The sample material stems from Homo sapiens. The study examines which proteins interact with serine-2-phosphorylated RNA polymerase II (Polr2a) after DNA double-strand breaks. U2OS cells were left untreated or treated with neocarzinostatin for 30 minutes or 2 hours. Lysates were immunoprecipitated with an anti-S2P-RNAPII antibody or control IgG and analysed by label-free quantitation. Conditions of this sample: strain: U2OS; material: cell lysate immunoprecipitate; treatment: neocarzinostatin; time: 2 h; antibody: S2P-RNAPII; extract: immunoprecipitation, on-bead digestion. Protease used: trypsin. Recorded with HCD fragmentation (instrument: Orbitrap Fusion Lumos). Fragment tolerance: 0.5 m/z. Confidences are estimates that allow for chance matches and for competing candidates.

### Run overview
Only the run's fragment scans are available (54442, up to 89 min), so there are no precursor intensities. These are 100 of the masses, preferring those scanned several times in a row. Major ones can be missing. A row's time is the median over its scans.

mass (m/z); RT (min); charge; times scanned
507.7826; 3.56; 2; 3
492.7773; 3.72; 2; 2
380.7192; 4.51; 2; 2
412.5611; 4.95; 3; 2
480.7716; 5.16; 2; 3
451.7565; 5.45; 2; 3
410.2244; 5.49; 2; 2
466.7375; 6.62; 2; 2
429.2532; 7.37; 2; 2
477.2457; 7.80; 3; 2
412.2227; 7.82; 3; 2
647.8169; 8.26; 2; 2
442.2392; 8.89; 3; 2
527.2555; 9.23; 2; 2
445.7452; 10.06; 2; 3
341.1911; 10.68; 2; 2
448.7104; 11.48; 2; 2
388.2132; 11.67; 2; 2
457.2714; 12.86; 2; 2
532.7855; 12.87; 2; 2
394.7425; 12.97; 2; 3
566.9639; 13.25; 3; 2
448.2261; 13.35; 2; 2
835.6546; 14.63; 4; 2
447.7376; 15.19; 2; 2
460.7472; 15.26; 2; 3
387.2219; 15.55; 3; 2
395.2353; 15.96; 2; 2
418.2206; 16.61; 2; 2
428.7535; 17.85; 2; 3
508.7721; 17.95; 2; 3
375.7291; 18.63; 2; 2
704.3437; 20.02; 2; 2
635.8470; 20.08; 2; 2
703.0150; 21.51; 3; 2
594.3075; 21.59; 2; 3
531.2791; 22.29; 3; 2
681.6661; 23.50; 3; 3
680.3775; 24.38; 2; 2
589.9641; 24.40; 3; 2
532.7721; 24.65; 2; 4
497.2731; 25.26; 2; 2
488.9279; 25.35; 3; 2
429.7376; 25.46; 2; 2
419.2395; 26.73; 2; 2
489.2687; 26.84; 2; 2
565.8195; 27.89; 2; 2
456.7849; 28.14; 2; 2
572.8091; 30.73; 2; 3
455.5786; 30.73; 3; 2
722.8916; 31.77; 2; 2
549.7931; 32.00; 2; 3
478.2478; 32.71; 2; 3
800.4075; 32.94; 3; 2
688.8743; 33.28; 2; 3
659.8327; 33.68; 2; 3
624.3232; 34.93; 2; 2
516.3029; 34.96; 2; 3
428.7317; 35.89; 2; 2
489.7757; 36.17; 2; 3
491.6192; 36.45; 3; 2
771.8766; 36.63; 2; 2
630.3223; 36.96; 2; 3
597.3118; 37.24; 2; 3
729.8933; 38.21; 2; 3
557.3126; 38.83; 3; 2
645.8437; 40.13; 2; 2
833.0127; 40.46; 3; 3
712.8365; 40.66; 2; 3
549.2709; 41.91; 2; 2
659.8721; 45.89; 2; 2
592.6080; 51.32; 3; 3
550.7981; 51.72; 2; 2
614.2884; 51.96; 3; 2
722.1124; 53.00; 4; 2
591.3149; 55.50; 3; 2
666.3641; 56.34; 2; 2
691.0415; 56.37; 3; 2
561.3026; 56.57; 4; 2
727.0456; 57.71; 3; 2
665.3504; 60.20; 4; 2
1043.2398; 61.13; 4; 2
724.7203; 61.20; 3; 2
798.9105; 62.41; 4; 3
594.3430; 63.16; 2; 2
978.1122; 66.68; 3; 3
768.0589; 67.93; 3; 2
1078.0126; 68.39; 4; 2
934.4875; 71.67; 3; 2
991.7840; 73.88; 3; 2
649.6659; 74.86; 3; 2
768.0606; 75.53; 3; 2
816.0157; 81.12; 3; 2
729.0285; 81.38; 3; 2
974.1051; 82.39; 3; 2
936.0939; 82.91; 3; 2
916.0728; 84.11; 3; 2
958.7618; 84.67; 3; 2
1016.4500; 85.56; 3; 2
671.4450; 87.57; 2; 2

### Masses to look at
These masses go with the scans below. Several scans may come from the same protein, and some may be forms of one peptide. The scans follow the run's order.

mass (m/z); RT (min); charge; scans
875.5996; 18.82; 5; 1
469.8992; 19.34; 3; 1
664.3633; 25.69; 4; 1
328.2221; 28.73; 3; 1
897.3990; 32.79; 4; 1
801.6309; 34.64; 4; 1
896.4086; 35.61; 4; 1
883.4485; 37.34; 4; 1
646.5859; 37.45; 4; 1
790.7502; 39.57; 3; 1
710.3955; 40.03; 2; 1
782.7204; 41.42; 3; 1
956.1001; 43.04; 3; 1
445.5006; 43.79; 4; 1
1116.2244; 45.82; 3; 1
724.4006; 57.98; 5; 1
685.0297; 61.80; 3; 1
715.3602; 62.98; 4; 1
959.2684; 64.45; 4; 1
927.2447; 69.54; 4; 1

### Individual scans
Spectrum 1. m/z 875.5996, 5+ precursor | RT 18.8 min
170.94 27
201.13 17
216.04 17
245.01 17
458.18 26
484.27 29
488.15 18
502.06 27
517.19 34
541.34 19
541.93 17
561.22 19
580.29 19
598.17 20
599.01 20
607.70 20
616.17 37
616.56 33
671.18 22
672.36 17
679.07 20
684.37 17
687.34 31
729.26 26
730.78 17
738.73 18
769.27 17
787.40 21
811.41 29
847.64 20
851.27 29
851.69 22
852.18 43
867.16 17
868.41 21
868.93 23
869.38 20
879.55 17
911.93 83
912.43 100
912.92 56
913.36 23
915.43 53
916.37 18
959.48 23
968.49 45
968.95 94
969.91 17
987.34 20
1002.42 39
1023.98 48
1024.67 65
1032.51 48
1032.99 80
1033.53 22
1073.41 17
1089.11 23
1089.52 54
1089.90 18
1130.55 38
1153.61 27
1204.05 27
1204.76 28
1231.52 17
Top candidate: KGNENQDESQTSASSC[Carbamidomethyl]DETEIQISNQEEAERQPLGHVTK
Probability: 90%
Source protein: Nucleolar and spindle-associated protein 1 (NUSAP1, Q9BXS6)
Assigned peaks: 458.18 = b8^2; 484.27 = y4; 502.06 = b9^2; 541.34 = y5; 616.17 = b11^2; 671.18 = b6; 811.41 = y14^2; 868.41 = y15^2; 879.55 = y8; 911.93 = y16^2; 915.43 = b8; 916.37 = b8 iso1; 968.49 = y17^2; 1002.42 = b9; 1032.51 = y18^2; 1089.52 = y19^2; 1130.55 = b10; 1153.61 = y20^2; 1204.05 = y21^2; 1231.52 = b11

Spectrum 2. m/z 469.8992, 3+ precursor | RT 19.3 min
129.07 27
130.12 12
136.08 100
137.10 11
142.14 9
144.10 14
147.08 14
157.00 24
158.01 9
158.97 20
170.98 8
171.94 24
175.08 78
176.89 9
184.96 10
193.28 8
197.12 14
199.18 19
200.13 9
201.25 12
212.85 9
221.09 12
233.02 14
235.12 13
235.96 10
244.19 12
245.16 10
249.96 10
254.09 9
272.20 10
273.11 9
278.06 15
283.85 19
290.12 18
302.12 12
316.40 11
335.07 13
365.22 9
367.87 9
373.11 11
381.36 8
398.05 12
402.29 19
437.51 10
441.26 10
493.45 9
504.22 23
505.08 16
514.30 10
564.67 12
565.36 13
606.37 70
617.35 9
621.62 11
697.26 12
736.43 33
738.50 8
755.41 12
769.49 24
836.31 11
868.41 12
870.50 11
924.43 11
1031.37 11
Top candidate: DRDPNRNVEHR
Probability: 45%
Runners-up: anything else (55%)
Source protein: RNA-binding protein 27 (RBM27, Q9P2N5), if the peptide is right
Assigned peaks: 175.08 = y1; 244.19 = a2; 254.09 = b2-H2O; 272.20 = b2; 441.26 = y3; 617.35 = b10^2; 736.43 = b6-H2O; 868.41 = b7; 924.43 = y7

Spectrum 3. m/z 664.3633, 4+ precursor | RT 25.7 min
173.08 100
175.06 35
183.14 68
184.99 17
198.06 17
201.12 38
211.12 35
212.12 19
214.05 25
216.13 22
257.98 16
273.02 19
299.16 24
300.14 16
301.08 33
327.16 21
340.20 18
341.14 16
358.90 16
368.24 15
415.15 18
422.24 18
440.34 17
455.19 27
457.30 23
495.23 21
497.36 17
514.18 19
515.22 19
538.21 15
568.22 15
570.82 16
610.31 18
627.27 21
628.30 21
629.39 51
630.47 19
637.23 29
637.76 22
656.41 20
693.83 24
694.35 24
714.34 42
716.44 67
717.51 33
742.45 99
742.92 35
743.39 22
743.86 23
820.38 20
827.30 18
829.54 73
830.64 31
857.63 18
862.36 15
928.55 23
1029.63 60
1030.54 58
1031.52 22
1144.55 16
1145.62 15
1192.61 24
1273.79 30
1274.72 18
Top candidate: TVKQEQINTEPLEDTVLSPTKKR
Probability: 99%
Source protein: DNA-directed RNA polymerase I subunit RPA34 (POLR1G, O15446)
Assigned peaks: 173.08 = a2; 175.06 = y1; 183.14 = b2-H2O; 201.12 = b2; 216.13 = y3^2; 301.08 = a3; 358.90 = y6^2; 440.34 = b4-NH3; 457.30 = b4; 568.22 = b5-H2O; 610.31 = y16^3; 629.39 = y5; 630.47 = y5 iso1; 637.23 = y11^2; 693.83 = y12^2; 714.34 = b6; 716.44 = y6; 717.51 = y6 iso1; 742.45 = y13^2; 829.54 = y7; 830.64 = y7 iso1; 857.63 = y15^2; 928.55 = y8; 1029.63 = y9; 1144.55 = y10; 1273.79 = y11; 1274.72 = y11 iso1

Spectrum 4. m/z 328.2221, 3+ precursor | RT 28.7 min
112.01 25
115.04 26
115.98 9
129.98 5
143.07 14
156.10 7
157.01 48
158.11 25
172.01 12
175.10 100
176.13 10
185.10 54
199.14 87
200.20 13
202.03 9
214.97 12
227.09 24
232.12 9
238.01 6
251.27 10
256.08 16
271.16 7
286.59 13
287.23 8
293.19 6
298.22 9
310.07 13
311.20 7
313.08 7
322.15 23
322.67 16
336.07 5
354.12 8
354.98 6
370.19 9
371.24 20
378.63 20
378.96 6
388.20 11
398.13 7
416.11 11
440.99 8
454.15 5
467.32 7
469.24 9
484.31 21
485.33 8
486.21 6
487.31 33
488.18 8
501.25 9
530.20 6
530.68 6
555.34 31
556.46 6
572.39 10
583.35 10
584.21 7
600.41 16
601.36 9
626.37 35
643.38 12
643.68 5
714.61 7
Top candidate: LLLAALGRR
Probability: 99%
Source protein: DNA-directed RNA polymerase II subunit RPB2 (POLR2B, P30876)
Assigned peaks: 157.01 = y1-H2O; 175.10 = y1; 199.14 = a2; 227.09 = b2; 251.27 = y4^2; 286.59 = y5^2; 298.22 = b6^2; 371.24 = y3-NH3; 378.63 = y7^2; 388.20 = y3; 501.25 = y4; 572.39 = y5; 643.38 = y6

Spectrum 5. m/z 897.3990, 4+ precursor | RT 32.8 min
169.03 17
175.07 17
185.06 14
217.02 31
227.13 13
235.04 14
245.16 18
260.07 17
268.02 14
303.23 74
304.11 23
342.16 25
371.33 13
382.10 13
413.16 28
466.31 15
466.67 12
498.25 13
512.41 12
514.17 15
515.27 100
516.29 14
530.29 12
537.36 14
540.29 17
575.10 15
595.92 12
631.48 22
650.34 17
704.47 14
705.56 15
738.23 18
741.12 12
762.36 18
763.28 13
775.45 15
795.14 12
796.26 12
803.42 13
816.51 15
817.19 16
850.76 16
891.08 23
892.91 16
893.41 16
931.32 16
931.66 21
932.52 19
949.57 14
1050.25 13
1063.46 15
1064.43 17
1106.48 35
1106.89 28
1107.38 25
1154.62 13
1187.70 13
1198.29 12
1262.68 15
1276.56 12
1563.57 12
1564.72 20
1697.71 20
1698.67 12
Top candidate: MLPHAPGVQ[Deamidated]MQAIPEDAVHEDSGDEDGEDPDKR
Probability: 95%
Source protein: Histone deacetylase 2 (HDAC2, Q92769)
Assigned peaks: 175.07 = y1; 217.02 = a2; 227.13 = b2-H2O; 245.16 = b2; 303.23 = y2; 342.16 = b3; 466.31 = y8^2; 498.25 = y4-NH3; 515.27 = y4; 516.29 = y4 iso1; 704.47 = b7; 738.23 = y20^3; 775.45 = a8; 803.42 = b8; 816.51 = y7; 892.91 = parent-H2O^4; 931.32 = y8; 1063.46 = b10; 1106.48 = y20^2; 1262.68 = y23^2 or b12; 1563.57 = y14; 1697.71 = b32-H2O^2

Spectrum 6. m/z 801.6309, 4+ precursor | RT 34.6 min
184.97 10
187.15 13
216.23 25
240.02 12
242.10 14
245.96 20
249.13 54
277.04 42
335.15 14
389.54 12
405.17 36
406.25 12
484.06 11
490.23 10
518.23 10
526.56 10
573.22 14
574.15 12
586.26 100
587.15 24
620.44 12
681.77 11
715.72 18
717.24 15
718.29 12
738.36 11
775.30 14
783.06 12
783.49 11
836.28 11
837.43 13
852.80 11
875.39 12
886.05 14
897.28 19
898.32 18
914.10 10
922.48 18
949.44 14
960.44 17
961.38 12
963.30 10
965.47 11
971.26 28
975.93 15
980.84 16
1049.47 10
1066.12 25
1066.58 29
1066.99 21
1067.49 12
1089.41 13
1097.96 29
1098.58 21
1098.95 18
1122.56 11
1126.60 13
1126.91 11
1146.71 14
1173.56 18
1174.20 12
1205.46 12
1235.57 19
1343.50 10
Top candidate: FEQIYLSKPTHWERDGAPSPM[Oxidation]MPNEAR
Probability: 90%
Runners-up: FEQIYLSKPTHWERDGAPSPMM[Oxidation]PNEAR (10%)
The site of the modification is ambiguous.
Source protein: DNA-directed RNA polymerase II subunit RPB2 (POLR2B, P30876)
Assigned peaks, assuming the first: 245.96 = y2; 249.13 = a2; 277.04 = b2; 405.17 = b3; 406.25 = b3 iso1; 490.23 = a4; 518.23 = b4; 573.22 = y10^2; 586.26 = y5; 587.15 = y5 iso1; 717.24 = y6; 837.43 = y15^2; 961.38 = y8; 1049.47 = y18^2; 1097.96 = y19^2; 1205.46 = y21^2; 1343.50 = y23^2

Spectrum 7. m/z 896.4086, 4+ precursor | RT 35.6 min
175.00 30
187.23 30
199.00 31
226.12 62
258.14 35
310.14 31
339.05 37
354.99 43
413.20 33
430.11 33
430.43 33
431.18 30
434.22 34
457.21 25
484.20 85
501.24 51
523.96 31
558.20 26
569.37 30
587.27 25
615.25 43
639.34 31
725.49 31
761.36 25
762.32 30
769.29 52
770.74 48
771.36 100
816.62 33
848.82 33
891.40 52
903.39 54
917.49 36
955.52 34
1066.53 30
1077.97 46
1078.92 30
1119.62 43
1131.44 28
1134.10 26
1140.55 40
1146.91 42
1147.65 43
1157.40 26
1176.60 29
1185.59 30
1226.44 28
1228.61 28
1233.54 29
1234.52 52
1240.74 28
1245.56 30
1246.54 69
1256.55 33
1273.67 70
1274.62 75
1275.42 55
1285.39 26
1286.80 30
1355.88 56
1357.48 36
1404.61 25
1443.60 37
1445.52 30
Top candidate: QSQESRMPETVPQEEMPGPPLNSESGEEAPTGR as its M+1 isotope
Probability: 90%
Source protein: DNA-directed RNA polymerase I subunit RPA34 (POLR1G, O15446)
Assigned peaks: 175.00 = y1; 430.11 = y4; 501.24 = y5; 903.39 = y9; 1119.62 = y11; 1157.40 = b10-NH3; 1233.54 = y12; 1245.56 = a11; 1256.55 = b11-NH3; 1273.67 = b11; 1443.60 = y14

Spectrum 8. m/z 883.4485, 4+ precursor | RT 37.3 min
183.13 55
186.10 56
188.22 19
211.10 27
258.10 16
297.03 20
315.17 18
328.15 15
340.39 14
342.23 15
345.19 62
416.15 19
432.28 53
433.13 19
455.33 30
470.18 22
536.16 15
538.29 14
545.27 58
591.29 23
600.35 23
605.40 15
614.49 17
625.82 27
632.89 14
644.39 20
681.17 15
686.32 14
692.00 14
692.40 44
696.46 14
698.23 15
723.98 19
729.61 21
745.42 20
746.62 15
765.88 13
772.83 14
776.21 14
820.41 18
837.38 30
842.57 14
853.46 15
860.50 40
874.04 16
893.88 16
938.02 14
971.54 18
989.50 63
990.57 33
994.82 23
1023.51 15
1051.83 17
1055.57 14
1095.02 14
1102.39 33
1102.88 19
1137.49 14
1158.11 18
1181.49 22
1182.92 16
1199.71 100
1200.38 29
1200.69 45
Top candidate: GKETFEPEDKTVKQEQINTEPLEDTVLSPTK
Probability: 99%
Source protein: DNA-directed RNA polymerase I subunit RPA34 (POLR1G, O15446)
Assigned peaks: 186.10 = b2; 315.17 = b3; 328.15 = y3-NH3; 345.19 = y3; 416.15 = b4; 432.28 = y4; 433.13 = y4 iso1; 545.27 = y5; 600.35 = y11^2; 644.39 = y6; 692.40 = b6; 745.42 = y7; 860.50 = y8; 874.04 = b15^2; 938.02 = b16^2; 971.54 = y9-H2O; 989.50 = y9; 990.57 = y9 iso1; 994.82 = b17^2; 1051.83 = b18^2; 1102.39 = b19^2 or y10; 1199.71 = y11

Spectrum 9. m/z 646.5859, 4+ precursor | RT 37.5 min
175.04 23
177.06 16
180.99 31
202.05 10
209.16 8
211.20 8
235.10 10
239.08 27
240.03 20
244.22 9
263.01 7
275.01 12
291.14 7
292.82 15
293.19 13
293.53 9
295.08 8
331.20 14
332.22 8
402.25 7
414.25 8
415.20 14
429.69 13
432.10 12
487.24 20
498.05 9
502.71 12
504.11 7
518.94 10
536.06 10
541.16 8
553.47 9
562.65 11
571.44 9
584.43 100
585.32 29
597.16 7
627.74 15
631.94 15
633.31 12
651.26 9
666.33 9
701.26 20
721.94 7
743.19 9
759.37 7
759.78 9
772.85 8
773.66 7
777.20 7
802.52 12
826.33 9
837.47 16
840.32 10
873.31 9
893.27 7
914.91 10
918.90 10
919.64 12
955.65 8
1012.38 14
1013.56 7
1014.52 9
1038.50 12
Top candidate: YQKGFSDKLDFLEGDQKPLAQR
Probability: 99%
Source protein: Probable rRNA-processing protein EBP2 (EBNA1BP2, Q99848)
Assigned peaks: 175.04 = y1; 239.08 = b4^2; 244.22 = y4^2; 275.01 = b2-NH3; 292.82 = y5^2; 402.25 = b3-H2O; 487.24 = y4; 571.44 = y10^2; 584.43 = y5; 585.32 = y5 iso1; 627.74 = y11^2; 701.26 = y12^2; 826.33 = b7; 840.32 = y7; 955.65 = y8; 1012.38 = y9; 1013.56 = y9 iso1

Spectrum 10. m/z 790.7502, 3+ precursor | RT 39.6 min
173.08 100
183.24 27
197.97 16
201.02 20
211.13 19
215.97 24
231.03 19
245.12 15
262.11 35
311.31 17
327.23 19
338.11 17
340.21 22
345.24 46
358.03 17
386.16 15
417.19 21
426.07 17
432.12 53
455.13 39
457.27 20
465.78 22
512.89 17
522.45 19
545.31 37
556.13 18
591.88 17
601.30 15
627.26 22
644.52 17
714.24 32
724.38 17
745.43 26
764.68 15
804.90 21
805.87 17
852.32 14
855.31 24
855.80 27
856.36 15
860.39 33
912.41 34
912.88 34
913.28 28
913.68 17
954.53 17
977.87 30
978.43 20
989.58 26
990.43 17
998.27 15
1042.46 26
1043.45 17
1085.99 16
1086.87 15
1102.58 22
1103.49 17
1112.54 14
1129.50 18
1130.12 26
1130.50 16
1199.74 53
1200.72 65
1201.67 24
Relative to scan 3, this peptide measures about 284.20 Da lighter. The peaks in common include scan 3's b2, b4 and b6. Shifted by that mass: that scan's y5 to 345.24 (y3 here), y6 to 432.12 (y4 here), y7 to 545.31 (y5 here), y8 to 644.52 (y6 here), y9 to 745.43 (y7 here).
Top candidate: TVKQEQINTEPLEDTVLSPTK
Probability: 99%
Source protein: DNA-directed RNA polymerase I subunit RPA34 (POLR1G, O15446)
Assigned peaks: 173.08 = a2; 201.02 = b2; 231.03 = y2-NH3; 327.23 = y3-H2O; 345.24 = y3; 432.12 = y4; 457.27 = b4; 545.31 = y5; 627.26 = y6-NH3; 644.52 = y6; 714.24 = b6; 724.38 = y19^3; 745.43 = y7; 860.39 = y8; 989.58 = y9; 990.43 = y9 iso1; 1042.46 = b9; 1043.45 = b9 iso1; 1085.99 = y19^2; 1102.58 = y10; 1103.49 = y10 iso1; 1112.54 = b20^2; 1199.74 = y11

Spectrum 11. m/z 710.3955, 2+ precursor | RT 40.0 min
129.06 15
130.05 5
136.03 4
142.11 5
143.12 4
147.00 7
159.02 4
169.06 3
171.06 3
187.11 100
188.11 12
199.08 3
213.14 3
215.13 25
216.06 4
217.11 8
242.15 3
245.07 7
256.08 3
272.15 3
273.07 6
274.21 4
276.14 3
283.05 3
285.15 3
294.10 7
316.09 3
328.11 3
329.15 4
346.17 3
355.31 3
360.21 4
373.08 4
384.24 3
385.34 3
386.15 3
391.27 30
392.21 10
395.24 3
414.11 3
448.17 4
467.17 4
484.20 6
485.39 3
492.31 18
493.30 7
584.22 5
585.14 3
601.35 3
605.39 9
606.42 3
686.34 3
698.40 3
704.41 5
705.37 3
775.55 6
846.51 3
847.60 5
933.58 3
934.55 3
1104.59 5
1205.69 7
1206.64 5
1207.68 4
Top candidate: TITGNSAAVITPFK
Probability: 99%
Source protein: Nucleolar and spindle-associated protein 1 (NUSAP1, Q9BXS6)
Assigned peaks: 129.06 = y1-H2O; 147.00 = y1; 187.11 = a2; 215.13 = b2; 276.14 = y2-H2O; 294.10 = y2; 355.31 = b4-H2O; 391.27 = y3; 392.21 = y3 iso1; 492.31 = y4; 493.30 = y4 iso1; 605.39 = y5; 606.42 = y5 iso1; 686.34 = y6-H2O; 698.40 = b8-H2O; 704.41 = y6; 775.55 = y7; 846.51 = y8; 933.58 = y9; 1104.59 = y11; 1205.69 = y12; 1206.64 = y12 iso1

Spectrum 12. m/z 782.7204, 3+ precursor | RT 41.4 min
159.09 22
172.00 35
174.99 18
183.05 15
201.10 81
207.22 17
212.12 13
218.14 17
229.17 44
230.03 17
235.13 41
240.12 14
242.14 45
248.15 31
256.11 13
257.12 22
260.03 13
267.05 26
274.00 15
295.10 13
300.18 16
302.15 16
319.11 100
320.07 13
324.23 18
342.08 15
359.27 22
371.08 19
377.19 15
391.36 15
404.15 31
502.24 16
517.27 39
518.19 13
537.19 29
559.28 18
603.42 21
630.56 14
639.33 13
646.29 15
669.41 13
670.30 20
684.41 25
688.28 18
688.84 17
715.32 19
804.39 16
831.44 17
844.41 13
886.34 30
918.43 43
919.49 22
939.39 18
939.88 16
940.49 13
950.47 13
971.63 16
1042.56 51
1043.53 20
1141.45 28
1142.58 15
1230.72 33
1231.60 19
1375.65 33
Top candidate: EVLQKEMLPHVGVSDFC[Carbamidomethyl]ETK
Probability: 99%
Source protein: DNA-directed RNA polymerase II subunit RPB2 (POLR2B, P30876)
Assigned peaks: 201.10 = a2; 229.17 = b2; 248.15 = y2; 300.18 = b5^2; 324.23 = b3-H2O; 342.08 = b3; 359.27 = y3-H2O; 377.19 = y3; 537.19 = y4; 603.42 = b10^2; 684.41 = y5; 688.28 = y12^2; 886.34 = y7; 939.39 = y16^2; 971.63 = b8; 1042.56 = y9; 1043.53 = y9 iso1; 1141.45 = y10; 1142.58 = y10 iso1; 1375.65 = y12

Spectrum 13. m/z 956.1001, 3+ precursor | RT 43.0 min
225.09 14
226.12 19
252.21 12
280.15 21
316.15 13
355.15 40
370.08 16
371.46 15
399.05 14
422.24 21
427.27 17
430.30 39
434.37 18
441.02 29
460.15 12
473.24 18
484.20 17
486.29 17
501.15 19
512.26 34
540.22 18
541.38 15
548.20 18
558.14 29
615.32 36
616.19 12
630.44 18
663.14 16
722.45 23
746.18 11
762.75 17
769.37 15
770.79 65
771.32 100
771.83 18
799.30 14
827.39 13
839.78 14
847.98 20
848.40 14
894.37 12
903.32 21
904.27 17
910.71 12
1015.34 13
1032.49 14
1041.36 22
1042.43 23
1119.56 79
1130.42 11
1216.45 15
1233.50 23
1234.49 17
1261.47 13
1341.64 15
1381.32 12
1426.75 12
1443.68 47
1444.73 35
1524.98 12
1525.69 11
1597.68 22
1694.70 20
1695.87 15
Top candidate: MPETVPQEEMPGPPLNSESGEEAPTGR
Probability: 99%
Source protein: DNA-directed RNA polymerase I subunit RPA34 (POLR1G, O15446)
Assigned peaks: 316.15 = y3-NH3 or y6^2; 430.30 = y4; 441.02 = b4-H2O; 484.20 = y5-NH3; 501.15 = y5; 540.22 = b5-H2O; 558.14 = b5; 722.45 = y14^2; 771.32 = y15^2; 799.30 = y16^2 or y8-NH3; 847.98 = y17^2; 894.37 = b8-H2O; 903.32 = y9; 1015.34 = y10-NH3; 1032.49 = y10; 1041.36 = b9; 1042.43 = y20^2; 1216.45 = y12-NH3; 1233.50 = y12; 1234.49 = y12 iso1; 1443.68 = y14; 1444.73 = y14 iso1; 1597.68 = y16; 1694.70 = y17; 1695.87 = y17 iso1

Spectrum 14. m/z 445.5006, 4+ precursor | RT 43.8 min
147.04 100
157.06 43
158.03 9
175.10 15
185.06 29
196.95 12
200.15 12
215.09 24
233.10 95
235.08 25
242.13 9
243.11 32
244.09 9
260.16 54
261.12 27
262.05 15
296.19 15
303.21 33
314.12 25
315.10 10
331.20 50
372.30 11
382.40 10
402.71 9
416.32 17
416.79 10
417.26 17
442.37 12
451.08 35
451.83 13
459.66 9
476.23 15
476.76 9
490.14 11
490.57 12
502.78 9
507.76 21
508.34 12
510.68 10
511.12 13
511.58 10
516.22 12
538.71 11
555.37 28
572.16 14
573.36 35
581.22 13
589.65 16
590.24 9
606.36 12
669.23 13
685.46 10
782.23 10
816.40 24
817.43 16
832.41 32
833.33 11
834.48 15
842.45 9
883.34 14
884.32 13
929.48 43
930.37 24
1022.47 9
Top candidate: FIDRGKDFNLELAIK
Probability: 99%
Source protein: DNA-directed RNA polymerase II subunit RPB2 (POLR2B, P30876)
Assigned peaks: 147.04 = y1; 233.10 = a2; 242.13 = y2-H2O; 243.11 = b2-H2O or y2-NH3; 260.16 = y2; 331.20 = y3; 416.79 = b7^2 or y11^3; 490.57 = b8^2; 555.37 = y5-H2O; 573.36 = y5; 816.40 = y14^2; 832.41 = b7; 833.33 = b7 iso1

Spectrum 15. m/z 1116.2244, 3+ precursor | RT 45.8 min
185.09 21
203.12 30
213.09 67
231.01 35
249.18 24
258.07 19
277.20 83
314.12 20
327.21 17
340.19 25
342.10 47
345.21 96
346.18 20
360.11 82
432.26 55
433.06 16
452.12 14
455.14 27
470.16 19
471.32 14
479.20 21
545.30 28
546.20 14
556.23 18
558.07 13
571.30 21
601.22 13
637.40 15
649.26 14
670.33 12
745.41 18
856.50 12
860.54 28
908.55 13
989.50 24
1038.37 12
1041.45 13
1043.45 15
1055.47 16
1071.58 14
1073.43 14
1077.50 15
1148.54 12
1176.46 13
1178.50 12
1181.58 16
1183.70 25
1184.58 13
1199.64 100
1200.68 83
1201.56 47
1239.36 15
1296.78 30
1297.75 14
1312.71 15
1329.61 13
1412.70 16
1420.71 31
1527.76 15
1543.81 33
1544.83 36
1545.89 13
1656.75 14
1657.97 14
Top candidate: ETFEPEDKTVKQEQINTEPLEDTVLSPTK as its M+1 isotope
Probability: 85%
Runners-up: ETFEPEDKTVKQEQIN[Deamidated]TEPLEDTVLSPTK (5%)
A deamidated peptide is hard to tell from a heavier isotope of the unmodified one.
Source protein: DNA-directed RNA polymerase I subunit RPA34 (POLR1G, O15446)
Assigned peaks, assuming the first: 203.12 = a2; 213.09 = b2-H2O; 231.01 = b2; 327.21 = y3-H2O; 345.21 = y3; 360.11 = b3-H2O; 432.26 = y4; 479.20 = a4; 545.30 = y5; 745.41 = y7; 860.54 = y8; 989.50 = y9; 1077.50 = b9; 1148.54 = a10; 1176.46 = b10; 1181.58 = y11-H2O; 1199.64 = y11; 1200.68 = y11 iso1; 1412.70 = y13-NH3; 1420.71 = y25^2; 1543.81 = y14; 1656.75 = y15

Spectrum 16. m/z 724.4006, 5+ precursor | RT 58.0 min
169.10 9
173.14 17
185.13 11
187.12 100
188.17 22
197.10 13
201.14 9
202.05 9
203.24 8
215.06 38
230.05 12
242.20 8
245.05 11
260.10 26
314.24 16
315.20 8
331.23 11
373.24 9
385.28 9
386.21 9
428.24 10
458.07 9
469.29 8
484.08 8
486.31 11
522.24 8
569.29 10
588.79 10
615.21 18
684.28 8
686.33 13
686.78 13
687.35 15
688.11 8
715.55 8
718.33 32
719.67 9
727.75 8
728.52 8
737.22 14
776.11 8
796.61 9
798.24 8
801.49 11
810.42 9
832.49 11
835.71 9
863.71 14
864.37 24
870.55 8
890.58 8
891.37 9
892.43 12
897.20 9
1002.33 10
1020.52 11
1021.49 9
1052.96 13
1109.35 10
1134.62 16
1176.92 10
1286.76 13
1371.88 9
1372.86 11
Top candidate: TITGNSAAVITPFKLTTEATQTPVSNKKPVFDLK
Probability: 90%
Source protein: Nucleolar and spindle-associated protein 1 (NUSAP1, Q9BXS6)
Assigned peaks: 187.12 = a2; 197.10 = b2-H2O; 215.06 = b2; 242.20 = y2-H2O; 260.10 = y2; 373.24 = b4; 469.29 = b5-H2O; 522.24 = y4; 686.33 = y12^2; 718.33 = y6; 798.24 = b9-NH3; 1002.33 = y18^2; 1052.96 = y19^2; 1109.35 = y20^2; 1371.88 = y12

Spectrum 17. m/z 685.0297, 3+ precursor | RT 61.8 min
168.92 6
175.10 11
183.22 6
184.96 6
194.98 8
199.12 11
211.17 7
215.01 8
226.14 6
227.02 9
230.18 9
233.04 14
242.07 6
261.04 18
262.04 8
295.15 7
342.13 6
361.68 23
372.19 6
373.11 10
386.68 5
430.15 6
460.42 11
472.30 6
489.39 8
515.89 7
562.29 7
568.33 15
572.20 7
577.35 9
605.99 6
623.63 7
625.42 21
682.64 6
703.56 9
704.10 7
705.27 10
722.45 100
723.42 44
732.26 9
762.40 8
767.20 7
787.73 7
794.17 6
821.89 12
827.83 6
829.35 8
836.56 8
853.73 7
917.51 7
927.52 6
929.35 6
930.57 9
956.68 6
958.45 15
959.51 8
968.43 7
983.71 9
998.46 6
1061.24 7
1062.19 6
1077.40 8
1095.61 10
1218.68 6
Top candidate: LLKGGSESGEPYIPGVFFR
Probability: 99%
Source protein: Ribosome assembly protein METTL17, mitochondrial (METTL17, Q9H7H0)
Assigned peaks: 175.10 = y1; 199.12 = a2; 361.68 = y6^2; 386.68 = b8^2; 568.33 = y4; 625.42 = y5; 722.45 = y6; 723.42 = y6 iso1; 821.89 = y15^2; 829.35 = b9; 958.45 = b10; 959.51 = b10 iso1; 998.46 = y8; 1095.61 = y9; 1218.68 = b12

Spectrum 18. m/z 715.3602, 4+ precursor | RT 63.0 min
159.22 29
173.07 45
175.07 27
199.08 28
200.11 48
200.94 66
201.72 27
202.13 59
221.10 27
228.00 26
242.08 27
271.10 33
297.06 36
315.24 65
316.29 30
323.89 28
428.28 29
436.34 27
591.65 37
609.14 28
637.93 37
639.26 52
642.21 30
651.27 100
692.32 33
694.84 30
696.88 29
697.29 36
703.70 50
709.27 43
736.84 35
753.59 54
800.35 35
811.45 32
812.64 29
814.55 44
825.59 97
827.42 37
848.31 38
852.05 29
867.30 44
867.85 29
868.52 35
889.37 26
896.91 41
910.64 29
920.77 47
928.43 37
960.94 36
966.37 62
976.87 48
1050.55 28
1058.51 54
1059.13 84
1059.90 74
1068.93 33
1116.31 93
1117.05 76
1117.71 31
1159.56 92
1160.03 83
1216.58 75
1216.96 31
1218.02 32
Top candidate: ISNLLSDYGYHLRGNEVLYNGFTGR
Probability: 99%
Source protein: DNA-directed RNA polymerase II subunit RPB2 (POLR2B, P30876)
Assigned peaks: 173.07 = a2; 175.07 = y1; 200.94 = b2; 315.24 = b3; 428.28 = b4; 651.27 = y6; 814.55 = y7; 867.30 = y15^2; 889.37 = b8-NH3; 966.37 = b17^2; 976.87 = y17^2; 1058.51 = y18^2; 1116.31 = y19^2; 1159.56 = y20^2; 1216.58 = y21^2

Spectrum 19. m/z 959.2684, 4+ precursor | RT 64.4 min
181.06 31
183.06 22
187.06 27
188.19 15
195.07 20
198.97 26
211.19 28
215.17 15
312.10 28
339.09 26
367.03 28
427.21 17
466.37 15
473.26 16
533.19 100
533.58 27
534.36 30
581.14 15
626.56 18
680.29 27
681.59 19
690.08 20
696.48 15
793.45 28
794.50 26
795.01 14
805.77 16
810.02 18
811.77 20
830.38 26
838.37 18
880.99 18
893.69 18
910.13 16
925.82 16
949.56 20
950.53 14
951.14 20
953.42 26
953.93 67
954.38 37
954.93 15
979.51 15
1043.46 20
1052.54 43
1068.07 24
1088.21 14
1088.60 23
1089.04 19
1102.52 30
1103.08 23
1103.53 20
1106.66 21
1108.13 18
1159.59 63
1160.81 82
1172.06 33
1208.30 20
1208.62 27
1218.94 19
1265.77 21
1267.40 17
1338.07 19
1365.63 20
Top candidate: KKNQQLKEPEAAGPVGTEPTVETLEPLGVLFPSTTK
Probability: 90%
Source protein: DNA-directed RNA polymerase I subunit RPA34 (POLR1G, O15446)
Assigned peaks: 533.19 = y5; 680.29 = y6; 793.45 = y7; 810.02 = b15^2; 838.37 = b16^2; 949.56 = y9; 950.53 = y9 iso1; 953.93 = b18^2; 954.38 = parent-H2O^4; 979.51 = b8-H2O; 1043.46 = b20-H2O^2; 1052.54 = b20^2; 1102.52 = b21^2; 1159.59 = y11; 1208.30 = b23-H2O^2; 1338.07 = b25^2; 1365.63 = b12

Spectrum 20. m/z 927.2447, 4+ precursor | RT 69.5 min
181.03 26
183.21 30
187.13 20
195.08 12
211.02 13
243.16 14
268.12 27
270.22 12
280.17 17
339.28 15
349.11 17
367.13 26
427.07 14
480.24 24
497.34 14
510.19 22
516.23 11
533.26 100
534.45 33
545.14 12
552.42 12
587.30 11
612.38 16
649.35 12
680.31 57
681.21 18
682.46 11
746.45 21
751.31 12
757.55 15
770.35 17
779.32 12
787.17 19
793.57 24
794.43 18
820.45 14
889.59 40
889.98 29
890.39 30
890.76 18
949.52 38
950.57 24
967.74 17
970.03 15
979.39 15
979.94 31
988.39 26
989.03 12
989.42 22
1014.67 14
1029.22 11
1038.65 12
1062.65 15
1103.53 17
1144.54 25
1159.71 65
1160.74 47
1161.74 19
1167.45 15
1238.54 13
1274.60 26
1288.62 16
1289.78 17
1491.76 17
Relative to scan 19, the neutral mass is about 128.09 Da lighter. Recurring here: that scan's y5, y6, y7, y9 and y11. Shifted by that mass, divided by the ion's charge: scan 19's b18^2 to 889.59 (b17^2 here), b20^2 to 988.39 (b19^2 here).
Top candidate: KNQQLKEPEAAGPVGTEPTVETLEPLGVLFPSTTK
Probability: 90%
Source protein: DNA-directed RNA polymerase I subunit RPA34 (POLR1G, O15446)
Assigned peaks: 243.16 = b2; 349.11 = y3; 516.23 = y5-NH3; 533.26 = y5; 534.45 = y5 iso1; 612.38 = b5; 680.31 = y6; 681.21 = y6 iso1; 793.57 = y7; 889.59 = b17^2; 949.52 = y9; 950.57 = y9 iso1; 979.94 = b19-H2O^2 or b19-NH3^2; 988.39 = b19^2; 1062.65 = y10; 1159.71 = y11; 1160.74 = y11 iso1; 1274.60 = b24^2; 1288.62 = y12

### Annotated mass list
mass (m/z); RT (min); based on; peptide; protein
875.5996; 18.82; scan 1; KGNENQDESQTSASSC[Carbamidomethyl]DETEIQISNQEEAERQPLGHVTK; NUSAP1
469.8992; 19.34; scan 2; DRDPNRNVEHR (only a guess); RBM27, if the peptide is right
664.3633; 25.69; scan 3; TVKQEQINTEPLEDTVLSPTKKR; POLR1G
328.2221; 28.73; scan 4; LLLAALGRR; POLR2B
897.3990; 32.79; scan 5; MLPHAPGVQ[Deamidated]MQAIPEDAVHEDSGDEDGEDPDKR; HDAC2
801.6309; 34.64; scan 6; FEQIYLSKPTHWERDGAPSPM[Oxidation]MPNEAR (site uncertain); POLR2B
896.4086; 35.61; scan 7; QSQESRMPETVPQEEMPGPPLNSESGEEAPTGR as its M+1 isotope; POLR1G
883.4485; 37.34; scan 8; GKETFEPEDKTVKQEQINTEPLEDTVLSPTK; POLR1G
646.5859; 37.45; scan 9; YQKGFSDKLDFLEGDQKPLAQR; EBNA1BP2
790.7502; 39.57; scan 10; TVKQEQINTEPLEDTVLSPTK; POLR1G
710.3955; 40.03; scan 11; TITGNSAAVITPFK; NUSAP1
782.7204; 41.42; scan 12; EVLQKEMLPHVGVSDFC[Carbamidomethyl]ETK; POLR2B
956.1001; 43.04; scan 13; MPETVPQEEMPGPPLNSESGEEAPTGR; POLR1G
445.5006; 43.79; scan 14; FIDRGKDFNLELAIK; POLR2B
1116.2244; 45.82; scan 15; ETFEPEDKTVKQEQINTEPLEDTVLSPTK as its M+1 isotope; POLR1G
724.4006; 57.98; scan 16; TITGNSAAVITPFKLTTEATQTPVSNKKPVFDLK; NUSAP1
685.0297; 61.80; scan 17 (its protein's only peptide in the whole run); LLKGGSESGEPYIPGVFFR; METTL17 (rests on one peptide)
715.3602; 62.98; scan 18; ISNLLSDYGYHLRGNEVLYNGFTGR; POLR2B
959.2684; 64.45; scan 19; KKNQQLKEPEAAGPVGTEPTVETLEPLGVLFPSTTK; POLR1G
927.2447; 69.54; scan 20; KNQQLKEPEAAGPVGTEPTVETLEPLGVLFPSTTK; POLR1G

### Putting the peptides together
- Scans 1, 11 and 16: 3 peptides of Nucleolar and spindle-associated protein 1 (NUSAP1, Q9BXS6). These scans cover residues 49-87 and 328-361 of its 441 residues.
- Scans 3, 7, 8, 10, 13, 15, 19 and 20: 8 peptides of DNA-directed RNA polymerase I subunit RPA34 (POLR1G, O15446). These scans cover residues 216-251, 258-290 and 466-498 of its 510 residues.
- Scans 4, 6, 12, 14 and 18: 5 peptides of DNA-directed RNA polymerase II subunit RPB2 (POLR2B, P30876). These scans cover residues 88-114, 341-360, 372-380, 422-436 and 1011-1035 of its 1174 residues.